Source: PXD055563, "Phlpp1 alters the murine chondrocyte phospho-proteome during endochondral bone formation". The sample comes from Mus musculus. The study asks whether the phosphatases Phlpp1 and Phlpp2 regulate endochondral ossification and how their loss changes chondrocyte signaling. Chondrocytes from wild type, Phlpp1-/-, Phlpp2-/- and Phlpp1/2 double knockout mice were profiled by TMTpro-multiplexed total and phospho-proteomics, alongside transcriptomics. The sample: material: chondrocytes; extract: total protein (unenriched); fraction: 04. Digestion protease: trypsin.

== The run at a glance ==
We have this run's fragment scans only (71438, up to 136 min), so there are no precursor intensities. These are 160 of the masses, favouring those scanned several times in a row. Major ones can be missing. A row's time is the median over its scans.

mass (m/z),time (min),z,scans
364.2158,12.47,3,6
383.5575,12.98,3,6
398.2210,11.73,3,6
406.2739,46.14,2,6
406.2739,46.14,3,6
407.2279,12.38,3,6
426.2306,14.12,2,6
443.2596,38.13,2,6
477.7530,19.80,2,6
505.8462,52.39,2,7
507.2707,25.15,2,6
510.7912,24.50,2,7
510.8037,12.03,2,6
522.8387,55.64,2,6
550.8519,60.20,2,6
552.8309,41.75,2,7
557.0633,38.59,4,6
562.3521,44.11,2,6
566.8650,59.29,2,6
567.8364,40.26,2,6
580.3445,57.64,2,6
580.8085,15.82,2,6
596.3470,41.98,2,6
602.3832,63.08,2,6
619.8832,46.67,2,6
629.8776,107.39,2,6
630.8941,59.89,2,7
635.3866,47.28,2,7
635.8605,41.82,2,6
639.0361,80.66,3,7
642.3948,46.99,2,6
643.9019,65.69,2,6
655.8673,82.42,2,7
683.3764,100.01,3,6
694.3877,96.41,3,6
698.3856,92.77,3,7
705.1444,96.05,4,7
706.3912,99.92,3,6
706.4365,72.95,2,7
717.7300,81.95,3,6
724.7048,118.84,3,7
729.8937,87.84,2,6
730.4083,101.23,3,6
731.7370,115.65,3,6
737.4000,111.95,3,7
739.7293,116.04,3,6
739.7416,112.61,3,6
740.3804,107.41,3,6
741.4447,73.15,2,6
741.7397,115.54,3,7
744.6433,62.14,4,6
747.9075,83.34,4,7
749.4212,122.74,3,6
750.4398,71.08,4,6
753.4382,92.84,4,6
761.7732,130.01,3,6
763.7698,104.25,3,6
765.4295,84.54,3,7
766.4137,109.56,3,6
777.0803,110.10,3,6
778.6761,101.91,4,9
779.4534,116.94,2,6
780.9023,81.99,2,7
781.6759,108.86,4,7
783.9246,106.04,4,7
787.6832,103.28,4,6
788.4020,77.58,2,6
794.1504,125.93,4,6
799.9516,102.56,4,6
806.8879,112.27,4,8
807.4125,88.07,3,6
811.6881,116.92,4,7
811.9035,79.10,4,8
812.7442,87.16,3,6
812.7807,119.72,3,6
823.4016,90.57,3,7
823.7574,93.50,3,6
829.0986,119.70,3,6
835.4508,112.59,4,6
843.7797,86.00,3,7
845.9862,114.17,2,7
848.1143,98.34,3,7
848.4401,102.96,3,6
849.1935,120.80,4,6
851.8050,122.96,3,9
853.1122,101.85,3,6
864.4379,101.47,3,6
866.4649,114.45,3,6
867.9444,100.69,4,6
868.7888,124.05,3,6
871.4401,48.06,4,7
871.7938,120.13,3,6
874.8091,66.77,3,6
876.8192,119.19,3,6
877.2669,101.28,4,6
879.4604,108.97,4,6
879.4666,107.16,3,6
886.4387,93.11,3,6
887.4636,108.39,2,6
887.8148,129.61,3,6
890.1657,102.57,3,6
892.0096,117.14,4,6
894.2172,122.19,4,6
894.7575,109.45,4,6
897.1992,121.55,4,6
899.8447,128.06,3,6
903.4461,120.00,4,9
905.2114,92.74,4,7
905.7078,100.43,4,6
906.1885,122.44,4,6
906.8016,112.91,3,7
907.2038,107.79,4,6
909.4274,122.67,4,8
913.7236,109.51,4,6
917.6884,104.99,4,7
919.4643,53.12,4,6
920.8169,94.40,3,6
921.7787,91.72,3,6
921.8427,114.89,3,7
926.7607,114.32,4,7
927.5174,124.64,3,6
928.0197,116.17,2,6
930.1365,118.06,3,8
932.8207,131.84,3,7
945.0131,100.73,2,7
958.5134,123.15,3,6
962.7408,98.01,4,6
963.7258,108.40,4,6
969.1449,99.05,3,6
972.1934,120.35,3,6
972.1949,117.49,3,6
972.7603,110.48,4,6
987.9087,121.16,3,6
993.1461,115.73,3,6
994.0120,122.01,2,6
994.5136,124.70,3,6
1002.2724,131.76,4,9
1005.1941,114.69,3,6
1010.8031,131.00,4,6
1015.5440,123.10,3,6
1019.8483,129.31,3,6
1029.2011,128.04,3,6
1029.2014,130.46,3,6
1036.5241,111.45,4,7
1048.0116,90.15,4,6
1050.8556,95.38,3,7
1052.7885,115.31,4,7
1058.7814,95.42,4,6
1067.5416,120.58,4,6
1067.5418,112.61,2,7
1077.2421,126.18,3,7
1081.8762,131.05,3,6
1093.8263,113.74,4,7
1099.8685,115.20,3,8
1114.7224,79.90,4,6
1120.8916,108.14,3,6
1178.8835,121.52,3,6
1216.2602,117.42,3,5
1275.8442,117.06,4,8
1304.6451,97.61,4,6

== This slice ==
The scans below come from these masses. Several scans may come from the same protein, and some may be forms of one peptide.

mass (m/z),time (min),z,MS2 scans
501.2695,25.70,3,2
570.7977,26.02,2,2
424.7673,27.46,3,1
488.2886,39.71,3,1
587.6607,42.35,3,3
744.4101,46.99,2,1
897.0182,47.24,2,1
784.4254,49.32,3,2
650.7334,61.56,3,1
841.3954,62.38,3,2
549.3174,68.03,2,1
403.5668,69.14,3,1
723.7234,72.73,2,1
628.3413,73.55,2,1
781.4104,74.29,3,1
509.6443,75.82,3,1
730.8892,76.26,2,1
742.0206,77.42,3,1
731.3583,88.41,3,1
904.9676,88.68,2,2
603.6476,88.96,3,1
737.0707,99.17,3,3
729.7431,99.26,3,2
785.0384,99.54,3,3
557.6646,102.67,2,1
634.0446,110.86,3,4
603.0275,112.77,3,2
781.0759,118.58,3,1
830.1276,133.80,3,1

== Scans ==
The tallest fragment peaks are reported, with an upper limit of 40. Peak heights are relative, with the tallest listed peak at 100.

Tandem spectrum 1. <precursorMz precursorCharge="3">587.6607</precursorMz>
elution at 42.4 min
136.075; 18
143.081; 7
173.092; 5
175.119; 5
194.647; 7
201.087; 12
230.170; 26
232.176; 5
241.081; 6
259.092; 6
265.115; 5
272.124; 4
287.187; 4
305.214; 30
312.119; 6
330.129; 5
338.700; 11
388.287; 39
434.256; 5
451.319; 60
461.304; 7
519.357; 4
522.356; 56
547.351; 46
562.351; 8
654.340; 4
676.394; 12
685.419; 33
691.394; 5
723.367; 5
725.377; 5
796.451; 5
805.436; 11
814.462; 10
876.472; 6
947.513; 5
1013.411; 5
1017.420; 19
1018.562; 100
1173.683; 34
Peak identities: no assignments
Candidates: not identified

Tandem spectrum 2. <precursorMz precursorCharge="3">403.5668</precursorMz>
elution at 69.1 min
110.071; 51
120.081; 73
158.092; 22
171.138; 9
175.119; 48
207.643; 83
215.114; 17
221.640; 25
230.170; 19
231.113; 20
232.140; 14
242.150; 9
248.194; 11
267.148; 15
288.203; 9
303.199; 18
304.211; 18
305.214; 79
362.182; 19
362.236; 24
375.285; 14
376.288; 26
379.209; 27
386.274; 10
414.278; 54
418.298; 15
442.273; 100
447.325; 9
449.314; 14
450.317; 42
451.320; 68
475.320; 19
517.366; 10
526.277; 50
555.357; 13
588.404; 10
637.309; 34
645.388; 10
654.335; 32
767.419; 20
Peak identities:
ion	m/z
b1	442.273
intact tag	305.214
Imm-F	120.081
a1	414.278
Imm-H	110.071
y4	526.277
y1	175.119
y5-NH3	637.309
y5	654.335
y3	379.209
b1²⁺	221.640
y1-NH3	158.092
y6	767.419
y3-NH3	362.182
y2-NH3	215.114
y2	232.140
b2	555.357
internal LQ	242.150
Candidates:
- (tmtpro)-HLQFFGR - 0.99
Protein: Integrin alpha-2 (Itga2, Q62469)

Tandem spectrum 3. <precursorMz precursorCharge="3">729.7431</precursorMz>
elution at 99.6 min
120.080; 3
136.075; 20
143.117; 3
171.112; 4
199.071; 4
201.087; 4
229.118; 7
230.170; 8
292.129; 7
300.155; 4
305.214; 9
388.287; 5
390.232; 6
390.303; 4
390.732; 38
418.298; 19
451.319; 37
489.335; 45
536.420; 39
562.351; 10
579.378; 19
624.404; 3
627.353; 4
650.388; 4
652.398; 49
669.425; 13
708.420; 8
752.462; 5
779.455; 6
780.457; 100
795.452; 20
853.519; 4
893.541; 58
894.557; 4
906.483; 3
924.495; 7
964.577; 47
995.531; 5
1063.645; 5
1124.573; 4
Peak identities:
ion	m/z
b4	780.457
b5	893.541
b3	652.398
b6	964.577
b2	489.335
y1	451.319
Imm-Y	136.075
y4	795.452
b1	418.298
y2	579.378
y2-NH3	562.351
intact tag	305.214
y3	708.420
internal VE	229.118
y5	924.495
internal YQ	292.129
y6	995.531
b7	1063.645
a4	752.462
internal EA	201.087
a1	390.303
y7	1124.573
internal AV	171.112
internal AVE	300.155
a3	624.404
internal AV-CO	143.117
y5-H2O	906.483
Candidates:
- (tmtpro)-IAYQLAVEAESEQK(tmtpro) - 0.99
Protein: Coatomer subunit beta' (Copb2, O55029)

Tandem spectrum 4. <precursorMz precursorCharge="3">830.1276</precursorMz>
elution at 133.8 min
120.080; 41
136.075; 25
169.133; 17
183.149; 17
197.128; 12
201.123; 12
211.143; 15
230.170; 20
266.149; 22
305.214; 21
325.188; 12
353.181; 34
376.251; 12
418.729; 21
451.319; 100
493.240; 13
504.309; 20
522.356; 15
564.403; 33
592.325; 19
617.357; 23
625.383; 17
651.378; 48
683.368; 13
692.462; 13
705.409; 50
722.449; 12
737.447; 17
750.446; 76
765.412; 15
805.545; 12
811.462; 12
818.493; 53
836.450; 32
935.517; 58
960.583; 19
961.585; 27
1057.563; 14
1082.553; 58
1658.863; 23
Peak identities:
ion	m/z
y1	451.319
b6	935.517
b7	1082.553
y2	564.403
b5	836.450
intact tag	305.214
b4	765.412
y3	692.462
y4	805.545
Candidates:
- (tmtpro)-M(ox)VVDAVM(ox)MLDELLQLK(tmtpro) - 0.95
Protein: T-complex protein 1 subunit eta (Cct7, P80313)

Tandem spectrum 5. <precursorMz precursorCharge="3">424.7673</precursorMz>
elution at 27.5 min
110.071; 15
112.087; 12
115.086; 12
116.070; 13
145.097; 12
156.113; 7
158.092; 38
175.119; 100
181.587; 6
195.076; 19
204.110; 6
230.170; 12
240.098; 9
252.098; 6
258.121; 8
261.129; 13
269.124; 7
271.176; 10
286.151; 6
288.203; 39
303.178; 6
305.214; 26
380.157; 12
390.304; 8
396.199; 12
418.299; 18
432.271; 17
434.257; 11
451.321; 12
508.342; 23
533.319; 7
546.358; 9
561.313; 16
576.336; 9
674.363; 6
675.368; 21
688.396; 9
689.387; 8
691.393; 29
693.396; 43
Peak identities: no assignments
Candidates: none found

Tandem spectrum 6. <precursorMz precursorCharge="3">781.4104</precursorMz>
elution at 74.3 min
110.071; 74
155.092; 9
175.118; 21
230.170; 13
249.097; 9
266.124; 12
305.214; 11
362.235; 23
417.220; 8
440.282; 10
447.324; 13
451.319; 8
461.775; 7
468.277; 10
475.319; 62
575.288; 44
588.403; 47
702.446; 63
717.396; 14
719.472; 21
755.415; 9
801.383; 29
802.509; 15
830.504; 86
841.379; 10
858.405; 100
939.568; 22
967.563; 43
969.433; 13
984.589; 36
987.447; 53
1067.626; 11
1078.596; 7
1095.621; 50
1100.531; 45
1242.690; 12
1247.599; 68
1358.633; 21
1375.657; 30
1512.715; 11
Peak identities:
ion	m/z
y9	858.405
b5	830.504
Imm-H	110.071
y12	1247.599
b4	702.446
b2	475.319
y10	987.447
b7	1095.621
b3	588.403
y11	1100.531
y6	575.288
b6	967.563
y13	1375.657
y8	801.383
b1	362.235
a6	939.568
y1	175.118
y13-NH3	1358.633
a5	802.509
a2	447.324
y10-H2O	969.433
internal QH	266.124
b8	1242.690
intact tag	305.214
y14	1512.715
a7	1067.626
y9-NH3	841.379
y4	417.220
b7-NH3	1078.596
Candidates:
- (tmtpro)-GILNQHQFLEGPEGTGNAR - 0.99
Protein: Integrin alpha-2 (Itga2, Q62469)

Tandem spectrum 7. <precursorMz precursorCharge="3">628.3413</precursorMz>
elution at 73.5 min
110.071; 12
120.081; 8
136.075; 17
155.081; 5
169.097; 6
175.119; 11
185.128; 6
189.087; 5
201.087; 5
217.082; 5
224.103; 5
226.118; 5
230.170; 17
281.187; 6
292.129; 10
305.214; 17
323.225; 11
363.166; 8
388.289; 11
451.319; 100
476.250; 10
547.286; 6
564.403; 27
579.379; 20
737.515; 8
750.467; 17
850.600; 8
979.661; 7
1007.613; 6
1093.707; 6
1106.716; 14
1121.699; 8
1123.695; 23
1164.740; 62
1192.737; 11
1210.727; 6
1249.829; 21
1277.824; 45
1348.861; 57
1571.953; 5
Compared with scan 3, the neutral mass is about 304.21 Da lighter. Recurring here: that scan's y1 and y2. Moved by the same mass: scan 3's b2 to 185.128, b4 to 476.250.
Peak identities:
ion	m/z
y1	451.319
y2	579.379
Imm-Y	136.075
intact tag	305.214
b4	476.250
internal AYQ	363.166
b2	185.128
Candidates:
- IAYQLAVEAESEQK(tmtpro) - 0.80
Protein: Coatomer subunit beta' (Copb2, O55029), if the peptide is right

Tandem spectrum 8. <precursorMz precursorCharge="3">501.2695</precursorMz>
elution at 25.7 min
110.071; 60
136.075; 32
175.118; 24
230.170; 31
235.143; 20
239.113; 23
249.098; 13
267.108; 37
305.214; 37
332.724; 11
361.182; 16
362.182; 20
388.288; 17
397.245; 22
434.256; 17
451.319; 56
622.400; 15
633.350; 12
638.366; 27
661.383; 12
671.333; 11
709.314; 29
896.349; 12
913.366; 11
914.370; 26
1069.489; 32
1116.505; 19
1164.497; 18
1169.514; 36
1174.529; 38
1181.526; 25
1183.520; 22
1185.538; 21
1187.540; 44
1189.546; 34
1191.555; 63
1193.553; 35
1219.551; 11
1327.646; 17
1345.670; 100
Peak identities:
ion	m/z
y1	451.319
intact tag	305.214
b3	709.314
y4²⁺	397.245
b1	434.256
y3²⁺	332.724
Candidates:
- (tmtpro)-EC(cam)DEGRK(tmtpro) - 0.90
Protein: Cullin-1 (Cul1, Q9WTX6)

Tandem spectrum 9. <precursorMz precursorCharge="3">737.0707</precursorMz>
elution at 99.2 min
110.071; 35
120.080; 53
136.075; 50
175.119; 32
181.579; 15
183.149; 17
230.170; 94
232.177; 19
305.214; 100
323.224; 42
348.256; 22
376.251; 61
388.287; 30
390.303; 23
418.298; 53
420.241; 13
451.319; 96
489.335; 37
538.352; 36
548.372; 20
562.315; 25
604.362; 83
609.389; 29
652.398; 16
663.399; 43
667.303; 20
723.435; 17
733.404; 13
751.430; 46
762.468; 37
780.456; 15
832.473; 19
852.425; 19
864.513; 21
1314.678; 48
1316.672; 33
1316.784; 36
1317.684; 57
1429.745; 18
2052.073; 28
Peak identities:
ion	m/z
intact tag	305.214
y1	451.319
b1	418.298
Imm-Y	136.075
b2	489.335
y9	1316.672
a1	390.303
y12-NH3²⁺	852.425
y10	1429.745
b3	652.398
b4	780.456
Candidates:
- (tmtpro)-IAYQLAVEAESEQK(tmtpro), carrying a sodium ion in place of a proton (+21.982 Da) at an undetermined site - 0.40
Protein: Coatomer subunit beta' (Copb2, O55029), if the peptide is right

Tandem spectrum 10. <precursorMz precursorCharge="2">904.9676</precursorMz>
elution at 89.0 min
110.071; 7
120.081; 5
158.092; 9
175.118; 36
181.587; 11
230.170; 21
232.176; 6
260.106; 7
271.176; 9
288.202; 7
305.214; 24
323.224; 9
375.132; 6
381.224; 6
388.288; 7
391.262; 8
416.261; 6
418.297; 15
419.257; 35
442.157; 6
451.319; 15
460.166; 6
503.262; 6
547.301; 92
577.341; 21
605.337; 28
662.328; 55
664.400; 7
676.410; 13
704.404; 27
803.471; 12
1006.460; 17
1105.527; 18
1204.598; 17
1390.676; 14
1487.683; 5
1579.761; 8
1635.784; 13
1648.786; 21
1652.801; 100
Peak identities:
ion	m/z
y4	547.301
y5	662.328
y1	175.118
b1	419.257
b2	605.337
b3	704.404
intact tag	305.214
a2	577.341
y10	1105.527
y9	1006.460
y11	1204.598
y12	1390.676
a3	676.410
b4	803.471
y2-NH3	271.176
y1-NH3	158.092
a1	391.262
internal MQ	260.106
y2	288.202
y3	416.261
internal DMQ	375.132
Candidates:
- (tmtpro)-NWVVTGADDMQIR - 0.99
Protein: Coatomer subunit beta' (Copb2, O55029)

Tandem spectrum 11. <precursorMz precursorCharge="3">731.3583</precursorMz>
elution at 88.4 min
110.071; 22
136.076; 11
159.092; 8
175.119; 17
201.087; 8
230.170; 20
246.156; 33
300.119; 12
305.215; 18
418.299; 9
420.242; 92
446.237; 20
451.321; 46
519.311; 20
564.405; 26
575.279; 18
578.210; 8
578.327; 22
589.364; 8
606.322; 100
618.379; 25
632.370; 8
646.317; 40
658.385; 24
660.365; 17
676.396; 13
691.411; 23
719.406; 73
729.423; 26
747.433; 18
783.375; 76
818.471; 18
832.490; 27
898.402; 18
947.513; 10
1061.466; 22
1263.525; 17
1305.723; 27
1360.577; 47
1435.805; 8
Peak identities:
ion	m/z
b2	606.322
b1	420.242
y7	783.375
b3	719.406
y12	1360.577
y6	646.317
y2	246.156
b4	832.490
a3	691.411
a2	578.327
y9	1061.466
Imm-H	110.071
y4	446.237
y5	575.279
y8	898.402
intact tag	305.215
y11	1263.525
y1	175.119
internal PSD	300.119
Imm-Y	136.076
Imm-W	159.092
internal AE	201.087
internal PSDYD	578.210
Candidates:
- (tmtpro)-DWILPSDYDHAEAEAR - 0.99
Protein: Calumenin (Calu, O35887)

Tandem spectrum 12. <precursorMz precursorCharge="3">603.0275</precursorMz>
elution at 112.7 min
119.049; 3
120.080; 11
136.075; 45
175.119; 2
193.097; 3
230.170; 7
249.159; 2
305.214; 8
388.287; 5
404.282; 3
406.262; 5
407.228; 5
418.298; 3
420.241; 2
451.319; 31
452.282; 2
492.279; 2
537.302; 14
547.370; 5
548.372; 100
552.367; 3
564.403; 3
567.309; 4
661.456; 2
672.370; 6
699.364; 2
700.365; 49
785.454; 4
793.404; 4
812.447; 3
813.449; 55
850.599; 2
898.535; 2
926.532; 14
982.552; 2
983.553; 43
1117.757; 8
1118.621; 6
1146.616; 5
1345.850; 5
Peak identities:
ion	m/z
y2	548.372
b4	813.449
b3	700.365
Imm-Y	136.075
b6	983.553
y1	451.319
b2	537.302
b5	926.532
intact tag	305.214
a7	1118.621
a3	672.370
b7	1146.616
b1	406.262
a4	785.454
y3	661.456
a5	898.535
Candidates:
- (tmtpro)-TMYLLGYIPK(tmtpro) - 0.99
Protein: Coatomer subunit beta' (Copb2, O55029)

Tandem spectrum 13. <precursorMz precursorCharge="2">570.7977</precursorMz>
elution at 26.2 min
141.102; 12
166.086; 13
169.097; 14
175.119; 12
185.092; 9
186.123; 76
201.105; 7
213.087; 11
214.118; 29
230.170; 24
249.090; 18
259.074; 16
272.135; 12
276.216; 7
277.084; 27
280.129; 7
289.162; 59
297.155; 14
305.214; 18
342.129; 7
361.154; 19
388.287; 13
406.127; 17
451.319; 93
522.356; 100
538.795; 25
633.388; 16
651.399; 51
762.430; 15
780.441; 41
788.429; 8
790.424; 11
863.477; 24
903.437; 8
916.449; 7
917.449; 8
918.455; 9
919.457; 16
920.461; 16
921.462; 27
Peak identities:
ion	m/z
y2	522.356
y1	451.319
a2	186.123
y3	651.399
y4	780.441
b2	214.118
internal M(ox)E	277.084
precursor-CH4SO²⁺	538.795
y5-CH4SO	863.477
b3	361.154
intact tag	305.214
internal M(ox)E-CO	249.090
internal M(ox)EE	406.127
y3-H2O	633.388
internal M(ox)E-H2O	259.074
y4-H2O	762.430
b3-CH4SO	297.155
Candidates:
- NVM(ox)EEAK(tmtpro) - 0.99
Protein: Coatomer subunit beta' (Copb2, O55029)

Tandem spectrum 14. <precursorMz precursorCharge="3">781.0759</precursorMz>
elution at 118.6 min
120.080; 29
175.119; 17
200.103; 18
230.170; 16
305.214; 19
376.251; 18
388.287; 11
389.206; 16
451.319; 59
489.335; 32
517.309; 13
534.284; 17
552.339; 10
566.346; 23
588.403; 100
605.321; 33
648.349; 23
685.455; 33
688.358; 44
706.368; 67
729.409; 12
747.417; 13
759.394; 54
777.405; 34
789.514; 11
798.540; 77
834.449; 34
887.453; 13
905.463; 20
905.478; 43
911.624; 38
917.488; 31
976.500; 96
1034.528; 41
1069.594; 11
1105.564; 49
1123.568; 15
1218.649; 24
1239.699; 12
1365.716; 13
Peak identities:
ion	m/z
b7	976.500
b4	706.368
b5-H2O	759.394
y10	1105.564
b4-H2O	688.358
y8	905.478
y9	1034.528
b5	777.405
y7	834.449
b3	605.321
Imm-F	120.080
y11	1218.649
y5	648.349
b6	905.463
intact tag	305.214
internal AQ	200.103
b2	534.284
y1	175.119
b8	1123.568
y4	517.309
y12	1365.716
y6	747.417
b6-H2O	887.453
y6-H2O	729.409
Candidates:
- (tmtpro)-NDATAQAFLAEASVMTQLR - 0.99
Protein: Tyrosine-protein kinase CSK (Csk, P41241)
Probably co-isolated: (tmtpro)-AIVPILLDANVSTYDK(tmtpro), charge 3, m/z 780.79; its peaks: y1 451.319, b2 489.335, y2 566.346, b3 588.403, b4 685.455, b5 798.540, b6 911.624, y5 917.488

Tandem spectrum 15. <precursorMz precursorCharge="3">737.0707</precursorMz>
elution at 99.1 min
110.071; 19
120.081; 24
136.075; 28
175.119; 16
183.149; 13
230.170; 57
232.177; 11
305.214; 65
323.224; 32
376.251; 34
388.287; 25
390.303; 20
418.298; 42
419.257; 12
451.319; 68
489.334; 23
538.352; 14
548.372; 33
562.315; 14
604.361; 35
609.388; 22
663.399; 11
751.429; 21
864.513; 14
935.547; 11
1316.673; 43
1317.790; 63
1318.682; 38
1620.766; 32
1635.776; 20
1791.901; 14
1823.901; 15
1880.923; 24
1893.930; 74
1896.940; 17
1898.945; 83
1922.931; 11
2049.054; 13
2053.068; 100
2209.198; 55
Peak identities: no assignments
Candidates: no peptide assigned

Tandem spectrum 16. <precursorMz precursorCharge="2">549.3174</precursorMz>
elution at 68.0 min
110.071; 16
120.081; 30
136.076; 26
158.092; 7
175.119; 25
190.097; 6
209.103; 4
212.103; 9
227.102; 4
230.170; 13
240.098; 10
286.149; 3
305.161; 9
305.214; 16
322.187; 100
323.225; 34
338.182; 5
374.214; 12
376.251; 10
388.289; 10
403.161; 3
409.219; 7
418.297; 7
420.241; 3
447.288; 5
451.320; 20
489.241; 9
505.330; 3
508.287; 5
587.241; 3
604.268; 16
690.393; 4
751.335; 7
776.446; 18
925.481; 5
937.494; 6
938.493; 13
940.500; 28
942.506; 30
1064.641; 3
Peak identities:
ion	m/z
y2	322.187
Imm-F	120.081
y1	175.119
b5	776.446
intact tag	305.214
b1	376.251
y2-NH3	305.161
y1-NH3	158.092
b2	447.288
Candidates:
- (tmtpro)-AATLDFR - 0.90
Protein: L-fucose kinase (Fcsk, Q7TMC8)

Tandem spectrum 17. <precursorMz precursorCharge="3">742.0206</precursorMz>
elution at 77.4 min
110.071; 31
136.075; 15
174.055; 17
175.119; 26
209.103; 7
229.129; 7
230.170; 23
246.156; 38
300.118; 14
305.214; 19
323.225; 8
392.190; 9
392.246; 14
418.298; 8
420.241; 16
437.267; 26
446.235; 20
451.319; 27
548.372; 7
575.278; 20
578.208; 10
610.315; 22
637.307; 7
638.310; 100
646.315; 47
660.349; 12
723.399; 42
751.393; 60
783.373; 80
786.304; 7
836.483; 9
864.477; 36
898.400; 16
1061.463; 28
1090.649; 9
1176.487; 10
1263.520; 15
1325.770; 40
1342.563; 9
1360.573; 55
Relative to scan 11, the neutral mass is about 31.99 Da heavier. Shared peaks include scan 11's y4, y5, y6, y7, y8, y9, y11 and y12. Moved by the same mass: that scan's b2 to 638.310, b3 to 751.393, b4 to 864.477.
Peak identities:
ion	m/z
b2	638.310
y7	783.373
b3	751.393
y12	1360.573
y6	646.315
a3	723.399
y2	246.156
b4	864.477
Imm-H	110.071
y9	1061.463
y1	175.119
a2	610.315
y4	446.235
y5	575.278
intact tag	305.214
b1	420.241
y8	898.400
Imm-Y	136.075
y11	1263.520
a1	392.246
internal PSD	300.118
internal PSDYD	578.208
y10	1176.487
y12-H2O	1342.563
y7²⁺	392.190
a4	836.483
internal HA	209.103
y2-NH3	229.129
Candidates:
- (tmtpro)-DW(diox)ILPSDYDHAEAEAR - 0.90
Protein: Calumenin (Calu, O35887)

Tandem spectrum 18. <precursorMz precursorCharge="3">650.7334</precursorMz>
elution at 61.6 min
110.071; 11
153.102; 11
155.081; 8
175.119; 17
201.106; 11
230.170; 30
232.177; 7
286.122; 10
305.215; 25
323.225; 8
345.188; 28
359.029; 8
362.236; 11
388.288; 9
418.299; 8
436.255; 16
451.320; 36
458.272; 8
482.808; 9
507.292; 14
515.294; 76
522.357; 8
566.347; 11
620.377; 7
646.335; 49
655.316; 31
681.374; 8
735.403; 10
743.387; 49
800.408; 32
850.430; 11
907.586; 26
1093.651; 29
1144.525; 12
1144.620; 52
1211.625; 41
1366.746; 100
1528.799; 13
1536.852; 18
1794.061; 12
Peak identities:
ion	m/z
y1	451.320
intact tag	305.215
y2	522.357
b1	418.299
Candidates:
- (tmtpro)-IK(tmtpro)DGGSYVAK(tmtpro) - 0.60
Protein: Terminal nucleotidyltransferase 4B (Tent4b, Q68ED3), if the peptide is right

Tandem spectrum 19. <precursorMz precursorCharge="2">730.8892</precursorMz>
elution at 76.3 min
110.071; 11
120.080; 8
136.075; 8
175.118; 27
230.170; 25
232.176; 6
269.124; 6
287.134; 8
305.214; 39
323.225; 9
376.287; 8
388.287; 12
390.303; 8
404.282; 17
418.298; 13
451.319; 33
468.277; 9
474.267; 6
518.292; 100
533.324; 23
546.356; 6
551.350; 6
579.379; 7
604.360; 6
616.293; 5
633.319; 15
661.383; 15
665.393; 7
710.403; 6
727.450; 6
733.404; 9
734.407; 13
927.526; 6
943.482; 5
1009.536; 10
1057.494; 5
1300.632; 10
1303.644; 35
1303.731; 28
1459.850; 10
Peak identities:
ion	m/z
y4	518.292
intact tag	305.214
y1	175.118
b1	404.282
y5	633.319
a1	376.287
y2-NH3	287.134
Imm-F	120.080
Imm-Y	136.075
b3	665.393
b2	551.350
y5-NH3	616.293
y8	1057.494
b5	943.482
Candidates:
- (tmtpro)-VFNYN(deam)TLER - 0.99
Protein: Coatomer subunit beta' (Copb2, O55029)

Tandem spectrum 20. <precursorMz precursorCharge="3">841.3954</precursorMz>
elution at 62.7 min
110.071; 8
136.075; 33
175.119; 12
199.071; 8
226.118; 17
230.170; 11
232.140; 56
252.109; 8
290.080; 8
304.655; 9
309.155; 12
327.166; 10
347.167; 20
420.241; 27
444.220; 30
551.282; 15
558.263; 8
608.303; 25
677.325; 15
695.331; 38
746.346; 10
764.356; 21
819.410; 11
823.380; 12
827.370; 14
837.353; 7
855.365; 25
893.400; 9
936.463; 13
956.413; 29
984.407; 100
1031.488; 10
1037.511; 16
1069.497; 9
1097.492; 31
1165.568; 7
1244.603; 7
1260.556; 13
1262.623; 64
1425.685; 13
Peak identities:
ion	m/z
b6	984.407
y11	1262.623
y2	232.140
b4	695.331
Imm-Y	136.075
b7	1097.492
y4	444.220
a6	956.413
b1	420.241
b5	855.365
b3	608.303
y3	347.167
internal PQ	226.118
y9	1037.511
b4-H2O	677.325
b2	551.282
a5	827.370
b8	1260.556
y8	936.463
y12	1425.685
y7	823.380
internal PQT-H2O	309.155
y1	175.119
internal PQT	327.166
a7	1069.497
Imm-H	110.071
internal HN	252.109
internal C(cam)E	290.080
y5	558.263
y11-H2O	1244.603
y10	1165.568
b5-H2O	837.353
Candidates:
- (tmtpro)-DMGSC(cam)EIYPQTIQHNPN(deam)GR - 0.99
Protein: Coatomer subunit beta' (Copb2, O55029)

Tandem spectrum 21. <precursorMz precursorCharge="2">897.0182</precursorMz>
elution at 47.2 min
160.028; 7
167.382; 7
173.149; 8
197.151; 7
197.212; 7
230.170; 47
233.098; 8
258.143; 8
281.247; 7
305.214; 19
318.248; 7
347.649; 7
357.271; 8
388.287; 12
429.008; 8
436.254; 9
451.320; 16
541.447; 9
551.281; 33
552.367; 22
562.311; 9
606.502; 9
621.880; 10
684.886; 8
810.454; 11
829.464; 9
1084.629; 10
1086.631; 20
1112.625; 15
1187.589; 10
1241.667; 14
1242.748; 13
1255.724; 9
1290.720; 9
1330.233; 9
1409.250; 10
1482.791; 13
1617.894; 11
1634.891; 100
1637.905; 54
Peak identities:
ion	m/z
b2	551.281
y2	552.367
intact tag	305.214
y1	451.320
b4	1112.625
b5	1241.667
y5	1242.748
y4	810.454
y5²⁺	621.880
a4	1084.629
b1	436.254
Candidates:
- (tmtpro)-MDK(tmtpro)EETK(tmtpro) - 0.99
Protein: Calumenin (Calu, O35887)

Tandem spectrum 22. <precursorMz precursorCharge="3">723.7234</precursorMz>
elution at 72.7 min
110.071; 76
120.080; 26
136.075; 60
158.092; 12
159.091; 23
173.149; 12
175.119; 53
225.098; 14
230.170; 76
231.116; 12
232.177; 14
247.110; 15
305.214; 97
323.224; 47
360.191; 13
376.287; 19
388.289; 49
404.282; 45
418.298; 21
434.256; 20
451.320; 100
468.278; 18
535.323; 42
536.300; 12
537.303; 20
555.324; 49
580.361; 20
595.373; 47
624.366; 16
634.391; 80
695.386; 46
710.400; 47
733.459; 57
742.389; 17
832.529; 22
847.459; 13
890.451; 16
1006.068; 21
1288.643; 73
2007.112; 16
Peak identities:
ion	m/z
y1	451.320
intact tag	305.214
b3	634.391
Imm-H	110.071
b4	733.459
y3	595.373
y4	710.400
b1	404.282
b2	535.323
b5	832.529
a1	376.287
y5	847.459
Candidates:
- (tmtpro)-VMVVVTDGESHDGSK(tmtpro) isolated at M+1 - 0.99
Protein: Integrin alpha-2 (Itga2, Q62469)

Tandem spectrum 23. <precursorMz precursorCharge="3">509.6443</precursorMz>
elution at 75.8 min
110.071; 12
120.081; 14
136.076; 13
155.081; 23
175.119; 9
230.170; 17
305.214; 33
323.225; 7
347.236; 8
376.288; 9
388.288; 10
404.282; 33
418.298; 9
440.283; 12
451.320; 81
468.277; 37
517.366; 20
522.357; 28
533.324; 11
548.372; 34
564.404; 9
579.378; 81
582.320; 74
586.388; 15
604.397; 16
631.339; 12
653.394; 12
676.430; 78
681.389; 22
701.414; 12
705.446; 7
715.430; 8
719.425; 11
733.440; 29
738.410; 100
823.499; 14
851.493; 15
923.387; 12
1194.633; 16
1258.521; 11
Peak identities:
ion	m/z
b4	738.410
y1	451.320
y3	579.378
y4	676.430
b2	582.320
b1	468.277
intact tag	305.214
y2	522.357
internal PG	155.081
b3	681.389
b5	851.493
a5	823.499
Imm-Y	136.076
a1	440.283
a3	653.394
Candidates:
- (tmtpro)-YNVGLPGAK(tmtpro) - 0.99
Protein: Integrin alpha-2 (Itga2, Q62469)

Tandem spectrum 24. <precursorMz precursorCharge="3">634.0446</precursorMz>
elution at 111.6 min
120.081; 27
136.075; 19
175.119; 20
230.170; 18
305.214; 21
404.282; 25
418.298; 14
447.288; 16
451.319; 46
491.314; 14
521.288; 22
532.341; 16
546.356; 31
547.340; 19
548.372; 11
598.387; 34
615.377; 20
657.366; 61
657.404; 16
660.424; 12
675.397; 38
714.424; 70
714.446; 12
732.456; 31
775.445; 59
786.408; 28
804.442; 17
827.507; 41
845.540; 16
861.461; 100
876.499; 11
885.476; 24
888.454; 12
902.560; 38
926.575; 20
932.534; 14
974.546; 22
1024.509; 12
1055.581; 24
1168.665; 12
Peak identities:
ion	m/z
y6	657.366
b6	902.560
b4	732.456
y7	786.408
b1	404.282
y8	885.476
y10	1055.581
intact tag	305.214
y1	175.119
b3-H2O	615.377
b2	532.341
b5	845.540
b4-H2O	714.446
y11	1168.665
Candidates:
- (tmtpro)-VQTVLGLVEPSQLGR - 0.99
Protein: N-acetyltaurine hydrolase (Pter, Q60866)

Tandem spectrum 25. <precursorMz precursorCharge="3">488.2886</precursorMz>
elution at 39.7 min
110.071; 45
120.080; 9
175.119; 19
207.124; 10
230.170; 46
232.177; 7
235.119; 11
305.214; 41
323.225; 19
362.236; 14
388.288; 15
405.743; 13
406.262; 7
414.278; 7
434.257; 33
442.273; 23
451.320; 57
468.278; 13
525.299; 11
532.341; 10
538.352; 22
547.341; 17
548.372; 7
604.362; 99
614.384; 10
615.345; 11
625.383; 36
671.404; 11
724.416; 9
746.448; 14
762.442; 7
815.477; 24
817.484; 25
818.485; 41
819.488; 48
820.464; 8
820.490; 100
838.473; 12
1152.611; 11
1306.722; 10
Peak identities:
ion	m/z
b3	604.362
y1	451.320
Imm-H	110.071
intact tag	305.214
y3	625.383
b1	434.257
y2	538.352
b2	547.341
b5	838.473
b5-H2O	820.464
y4	762.442
a1	406.262
Candidates:
- (tmtpro)-ELGPHSSK(tmtpro) - 0.99
Protein: Calpain-1 catalytic subunit (Capn1, O35350)

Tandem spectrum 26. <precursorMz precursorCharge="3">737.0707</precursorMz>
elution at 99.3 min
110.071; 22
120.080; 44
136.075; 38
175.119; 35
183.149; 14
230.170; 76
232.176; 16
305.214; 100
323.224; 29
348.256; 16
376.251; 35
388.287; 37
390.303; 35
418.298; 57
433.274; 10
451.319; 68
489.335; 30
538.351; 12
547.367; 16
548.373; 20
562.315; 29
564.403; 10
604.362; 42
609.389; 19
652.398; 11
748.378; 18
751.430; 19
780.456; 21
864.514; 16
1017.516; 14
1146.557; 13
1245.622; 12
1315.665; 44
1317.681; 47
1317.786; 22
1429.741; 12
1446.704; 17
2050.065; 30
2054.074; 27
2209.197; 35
Relative to scan 3, this peptide measures about 21.98 Da heavier. The peaks in common include that scan's b1, b2, b3, b4 and y1. Shifted by that mass: scan 3's y6 to 1017.516, y7 to 1146.557.
Peak identities:
ion	m/z
intact tag	305.214
y1	451.319
b1	418.298
Imm-Y	136.075
a1	390.303
precursor	2209.197
b2	489.335
b4	780.456
y6	1017.516
y7	1146.557
y8	1245.622
y10	1429.741
b3	652.398
Candidates:
- (tmtpro)-IAYQLAVEAESEQK(tmtpro) with a sodium ion in place of a proton (+21.982 Da) (unlocalised) - 0.90
Protein: Coatomer subunit beta' (Copb2, O55029)

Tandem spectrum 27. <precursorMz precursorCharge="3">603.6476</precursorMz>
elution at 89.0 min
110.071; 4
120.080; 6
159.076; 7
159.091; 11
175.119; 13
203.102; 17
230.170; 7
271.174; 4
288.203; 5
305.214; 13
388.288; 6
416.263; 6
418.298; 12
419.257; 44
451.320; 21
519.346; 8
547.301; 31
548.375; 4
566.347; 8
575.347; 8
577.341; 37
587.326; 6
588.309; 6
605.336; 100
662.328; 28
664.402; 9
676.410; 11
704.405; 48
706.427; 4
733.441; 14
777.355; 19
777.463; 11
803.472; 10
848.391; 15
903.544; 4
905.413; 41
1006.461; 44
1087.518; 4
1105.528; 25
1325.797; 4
The same neutral mass as scan 10, in a different charge state and at about the same time. The peaks in common include that scan's b4, y1, y2, y3, y4, y5, y9 and y10.
Peak identities:
ion	m/z
b2	605.336
b3	704.405
y9	1006.461
b1	419.257
y8	905.413
a2	577.341
y4	547.301
y5	662.328
y10	1105.528
y6	777.355
y7	848.391
y1	175.119
intact tag	305.214
Imm-W	159.091
a3	676.410
b4	803.472
internal TG	159.076
b2-NH3	588.309
b2-H2O	587.326
y3	416.263
y2	288.203
y2-NH3	271.174
y10-H2O	1087.518
Candidates:
- (tmtpro)-NWVVTGADDMQIR - 0.99
Protein: Coatomer subunit beta' (Copb2, O55029)

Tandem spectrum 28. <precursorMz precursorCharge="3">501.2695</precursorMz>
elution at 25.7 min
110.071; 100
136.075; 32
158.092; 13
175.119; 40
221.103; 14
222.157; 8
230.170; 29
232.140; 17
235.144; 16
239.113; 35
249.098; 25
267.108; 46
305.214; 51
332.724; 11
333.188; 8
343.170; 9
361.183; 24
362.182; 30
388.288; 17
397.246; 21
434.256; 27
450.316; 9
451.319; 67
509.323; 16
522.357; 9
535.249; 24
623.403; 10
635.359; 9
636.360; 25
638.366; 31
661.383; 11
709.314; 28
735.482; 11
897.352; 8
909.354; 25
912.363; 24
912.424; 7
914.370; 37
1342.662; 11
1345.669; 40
The same precursor as scan 8 and at about the same time. The peaks in common include that scan's b1, b3, y1, y3²⁺ and y4²⁺.
Peak identities:
ion	m/z
y1	451.319
intact tag	305.214
b3	709.314
b1	434.256
y4²⁺	397.246
y3²⁺	332.724
Candidates:
- (tmtpro)-EC(cam)DEGRK(tmtpro) - 0.98
Protein: Cullin-1 (Cul1, Q9WTX6)

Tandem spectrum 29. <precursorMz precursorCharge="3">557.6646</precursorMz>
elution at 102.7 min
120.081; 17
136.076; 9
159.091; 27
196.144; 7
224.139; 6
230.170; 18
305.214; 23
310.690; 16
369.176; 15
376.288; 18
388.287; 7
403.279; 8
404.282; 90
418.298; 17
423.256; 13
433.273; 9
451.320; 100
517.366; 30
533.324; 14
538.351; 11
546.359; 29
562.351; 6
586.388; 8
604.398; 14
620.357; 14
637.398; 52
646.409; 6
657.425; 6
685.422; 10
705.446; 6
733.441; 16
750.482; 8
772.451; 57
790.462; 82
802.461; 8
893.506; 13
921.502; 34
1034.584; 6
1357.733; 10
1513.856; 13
Peak identities:
ion	m/z
y1	451.320
b1	404.282
b5	790.462
b5-H2O	772.451
y2	637.398
b6	921.502
b2	517.366
Imm-W	159.091
intact tag	305.214
a1	376.288
y2-NH3²⁺	310.690
b4	733.441
b3	604.398
a6	893.506
y3	750.482
b3-H2O	586.388
a4	705.446
b7	1034.584
Candidates:
- (tmtpro)-VISEGMLWK(tmtpro) - 0.99
Protein: F-box/WD repeat-containing protein 11 (Fbxw11, Q5SRY7)

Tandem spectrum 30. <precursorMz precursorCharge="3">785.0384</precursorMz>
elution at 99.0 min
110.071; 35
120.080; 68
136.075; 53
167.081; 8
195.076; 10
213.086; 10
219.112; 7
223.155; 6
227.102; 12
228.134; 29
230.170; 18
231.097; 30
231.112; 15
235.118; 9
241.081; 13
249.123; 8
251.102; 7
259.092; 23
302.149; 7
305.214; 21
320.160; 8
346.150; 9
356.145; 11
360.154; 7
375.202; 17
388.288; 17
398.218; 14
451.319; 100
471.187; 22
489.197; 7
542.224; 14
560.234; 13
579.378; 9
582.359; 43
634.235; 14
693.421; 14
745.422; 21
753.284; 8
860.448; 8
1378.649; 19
Peak identities:
ion	m/z
y1	451.319
Imm-F	120.080
Imm-Y	136.075
y2	582.359
Imm-H	110.071
a2	231.097
b2	259.092
y3	745.422
intact tag	305.214
y8	1378.649
internal FT-H2O	231.112
internal PEEYD	634.235
internal FLH	398.218
b5-H2O	560.234
b2-H2O	241.081
internal PE	227.102
internal PEE	356.145
internal HP	235.118
internal FTA	320.160
y4	860.448
internal FT	249.123
internal AF	219.112
internal FTA-H2O	302.149
b4-H2O	489.197
Candidates:
- EEFTAFLHPEEYDYMK(tmtpro) - 0.90
Protein: Calumenin (Calu, O35887)

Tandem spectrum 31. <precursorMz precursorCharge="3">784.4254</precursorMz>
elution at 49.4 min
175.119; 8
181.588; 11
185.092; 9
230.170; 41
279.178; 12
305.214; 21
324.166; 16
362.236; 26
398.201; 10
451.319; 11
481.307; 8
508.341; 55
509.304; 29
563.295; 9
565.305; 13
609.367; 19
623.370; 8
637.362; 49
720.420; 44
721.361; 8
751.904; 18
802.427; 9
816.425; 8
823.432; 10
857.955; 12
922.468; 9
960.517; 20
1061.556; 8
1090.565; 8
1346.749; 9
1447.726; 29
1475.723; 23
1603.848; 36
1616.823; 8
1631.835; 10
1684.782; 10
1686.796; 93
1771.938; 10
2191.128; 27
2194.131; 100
Peak identities:
ion	m/z
y2	508.341
b3	637.362
y4	720.420
a12	1603.848
b2	509.304
b1	362.236
intact tag	305.214
b6-NH3	960.517
a3	609.367
b11²⁺	751.904
y13²⁺	857.955
y1	451.319
internal PTAQ	398.201
b12	1631.835
b14²⁺	922.468
a2	481.307
b12²⁺	816.425
y3	623.370
Candidates:
- (tmtpro)-GFQPSRPTAQQEPDGK(tmtpro) - 0.99
Protein: Coatomer subunit beta' (Copb2, O55029)

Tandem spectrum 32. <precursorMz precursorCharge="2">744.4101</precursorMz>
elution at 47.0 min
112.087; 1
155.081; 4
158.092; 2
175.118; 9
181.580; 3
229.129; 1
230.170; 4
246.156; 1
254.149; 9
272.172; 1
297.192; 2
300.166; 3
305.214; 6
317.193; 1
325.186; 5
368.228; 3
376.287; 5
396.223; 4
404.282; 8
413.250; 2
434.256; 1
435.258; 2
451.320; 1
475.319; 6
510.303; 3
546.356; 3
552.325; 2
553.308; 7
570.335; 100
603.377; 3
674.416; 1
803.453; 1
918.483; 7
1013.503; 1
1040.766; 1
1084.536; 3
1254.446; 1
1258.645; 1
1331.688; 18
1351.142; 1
Peak identities:
ion	m/z
y6	570.335
internal PGV	254.149
y1	175.118
b1	404.282
b7	918.483
y6-NH3	553.308
intact tag	305.214
b2	475.319
a1	376.287
internal PGVA	325.186
internal PGVAA	396.223
internal PG	155.081
b4	603.377
y3-NH3	300.166
b3	546.356
y12	1084.536
y1-NH3	158.092
y3	317.193
y11	1013.503
b5	674.416
y2-NH3	229.129
Imm-R-NH3	112.087
y2	246.156
b6	803.453
Candidates:
- (tmtpro)-VAAGAEDPGVAAR - 0.99
Protein: L-fucose kinase (Fcsk, Q7TMC8)

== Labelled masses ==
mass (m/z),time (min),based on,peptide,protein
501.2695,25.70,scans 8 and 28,(tmtpro)-EC(cam)DEGRK(tmtpro),Cul1
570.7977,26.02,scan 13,NVM(ox)EEAK(tmtpro),Copb2
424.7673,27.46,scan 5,unknown,-
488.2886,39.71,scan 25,(tmtpro)-ELGPHSSK(tmtpro),Capn1
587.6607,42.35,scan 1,unknown,-
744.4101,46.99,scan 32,(tmtpro)-VAAGAEDPGVAAR,Fcsk
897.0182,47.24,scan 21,(tmtpro)-MDK(tmtpro)EETK(tmtpro),Calu
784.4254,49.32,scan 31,(tmtpro)-GFQPSRPTAQQEPDGK(tmtpro),Copb2
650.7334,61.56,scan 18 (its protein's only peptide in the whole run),(tmtpro)-IK(tmtpro)DGGSYVAK(tmtpro) (uncertain),"Tent4b, if the peptide is right (rests on one peptide)"
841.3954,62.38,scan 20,(tmtpro)-DMGSC(cam)EIYPQTIQHNPN(deam)GR,Copb2
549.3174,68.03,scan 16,(tmtpro)-AATLDFR,Fcsk
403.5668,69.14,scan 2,(tmtpro)-HLQFFGR,Itga2
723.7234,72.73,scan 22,(tmtpro)-VMVVVTDGESHDGSK(tmtpro) isolated at M+1,Itga2
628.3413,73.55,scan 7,IAYQLAVEAESEQK(tmtpro) (uncertain),"Copb2, if the peptide is right"
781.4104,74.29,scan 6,(tmtpro)-GILNQHQFLEGPEGTGNAR,Itga2
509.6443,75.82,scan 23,(tmtpro)-YNVGLPGAK(tmtpro),Itga2
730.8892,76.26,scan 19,(tmtpro)-VFNYN(deam)TLER,Copb2
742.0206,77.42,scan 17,(tmtpro)-DW(diox)ILPSDYDHAEAEAR,Calu
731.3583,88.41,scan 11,(tmtpro)-DWILPSDYDHAEAEAR,Calu
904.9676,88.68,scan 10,(tmtpro)-NWVVTGADDMQIR,Copb2
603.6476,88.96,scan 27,(tmtpro)-NWVVTGADDMQIR,Copb2
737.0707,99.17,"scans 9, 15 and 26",(tmtpro)-IAYQLAVEAESEQK(tmtpro) + a sodium ion in place of a proton (+21.982 Da) (site open),Copb2
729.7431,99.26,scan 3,(tmtpro)-IAYQLAVEAESEQK(tmtpro),Copb2
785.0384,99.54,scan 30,EEFTAFLHPEEYDYMK(tmtpro),Calu
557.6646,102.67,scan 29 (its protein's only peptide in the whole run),(tmtpro)-VISEGMLWK(tmtpro),Fbxw11 (rests on one peptide)
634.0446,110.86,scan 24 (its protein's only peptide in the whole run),(tmtpro)-VQTVLGLVEPSQLGR,Pter (rests on one peptide)
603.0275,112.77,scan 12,(tmtpro)-TMYLLGYIPK(tmtpro),Copb2
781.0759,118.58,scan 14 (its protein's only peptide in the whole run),(tmtpro)-NDATAQAFLAEASVMTQLR,Csk (rests on one peptide)
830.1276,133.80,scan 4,(tmtpro)-M(ox)VVDAVM(ox)MLDELLQLK(tmtpro),Cct7

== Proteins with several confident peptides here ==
- Scans 2, 6, 22 and 23: 4 peptides of Integrin alpha-2 (Itga2, Q62469). These scans cover residues 27-35, 274-288, 532-550 and 611-617 of its 1178 residues.
- Scans 3, 10, 12, 13, 19, 20, 26, 27 and 31: 7 peptides of Coatomer subunit beta' (Copb2, O55029). These scans cover residues 70-91, 347-365, 560-569, 656-669 and 834-856 of its 905 residues. Scans 7 and 9 may belong here too.
- Scans 11, 17, 21 and 30: 3 peptides of Calumenin (Calu, O35887). These scans cover residues 174-189 and 249-271 of its 315 residues.
- Scans 16 and 32: 2 peptides of L-fucose kinase (Fcsk, Q7TMC8). These scans cover residues 540-546 and 593-605 of its 1090 residues.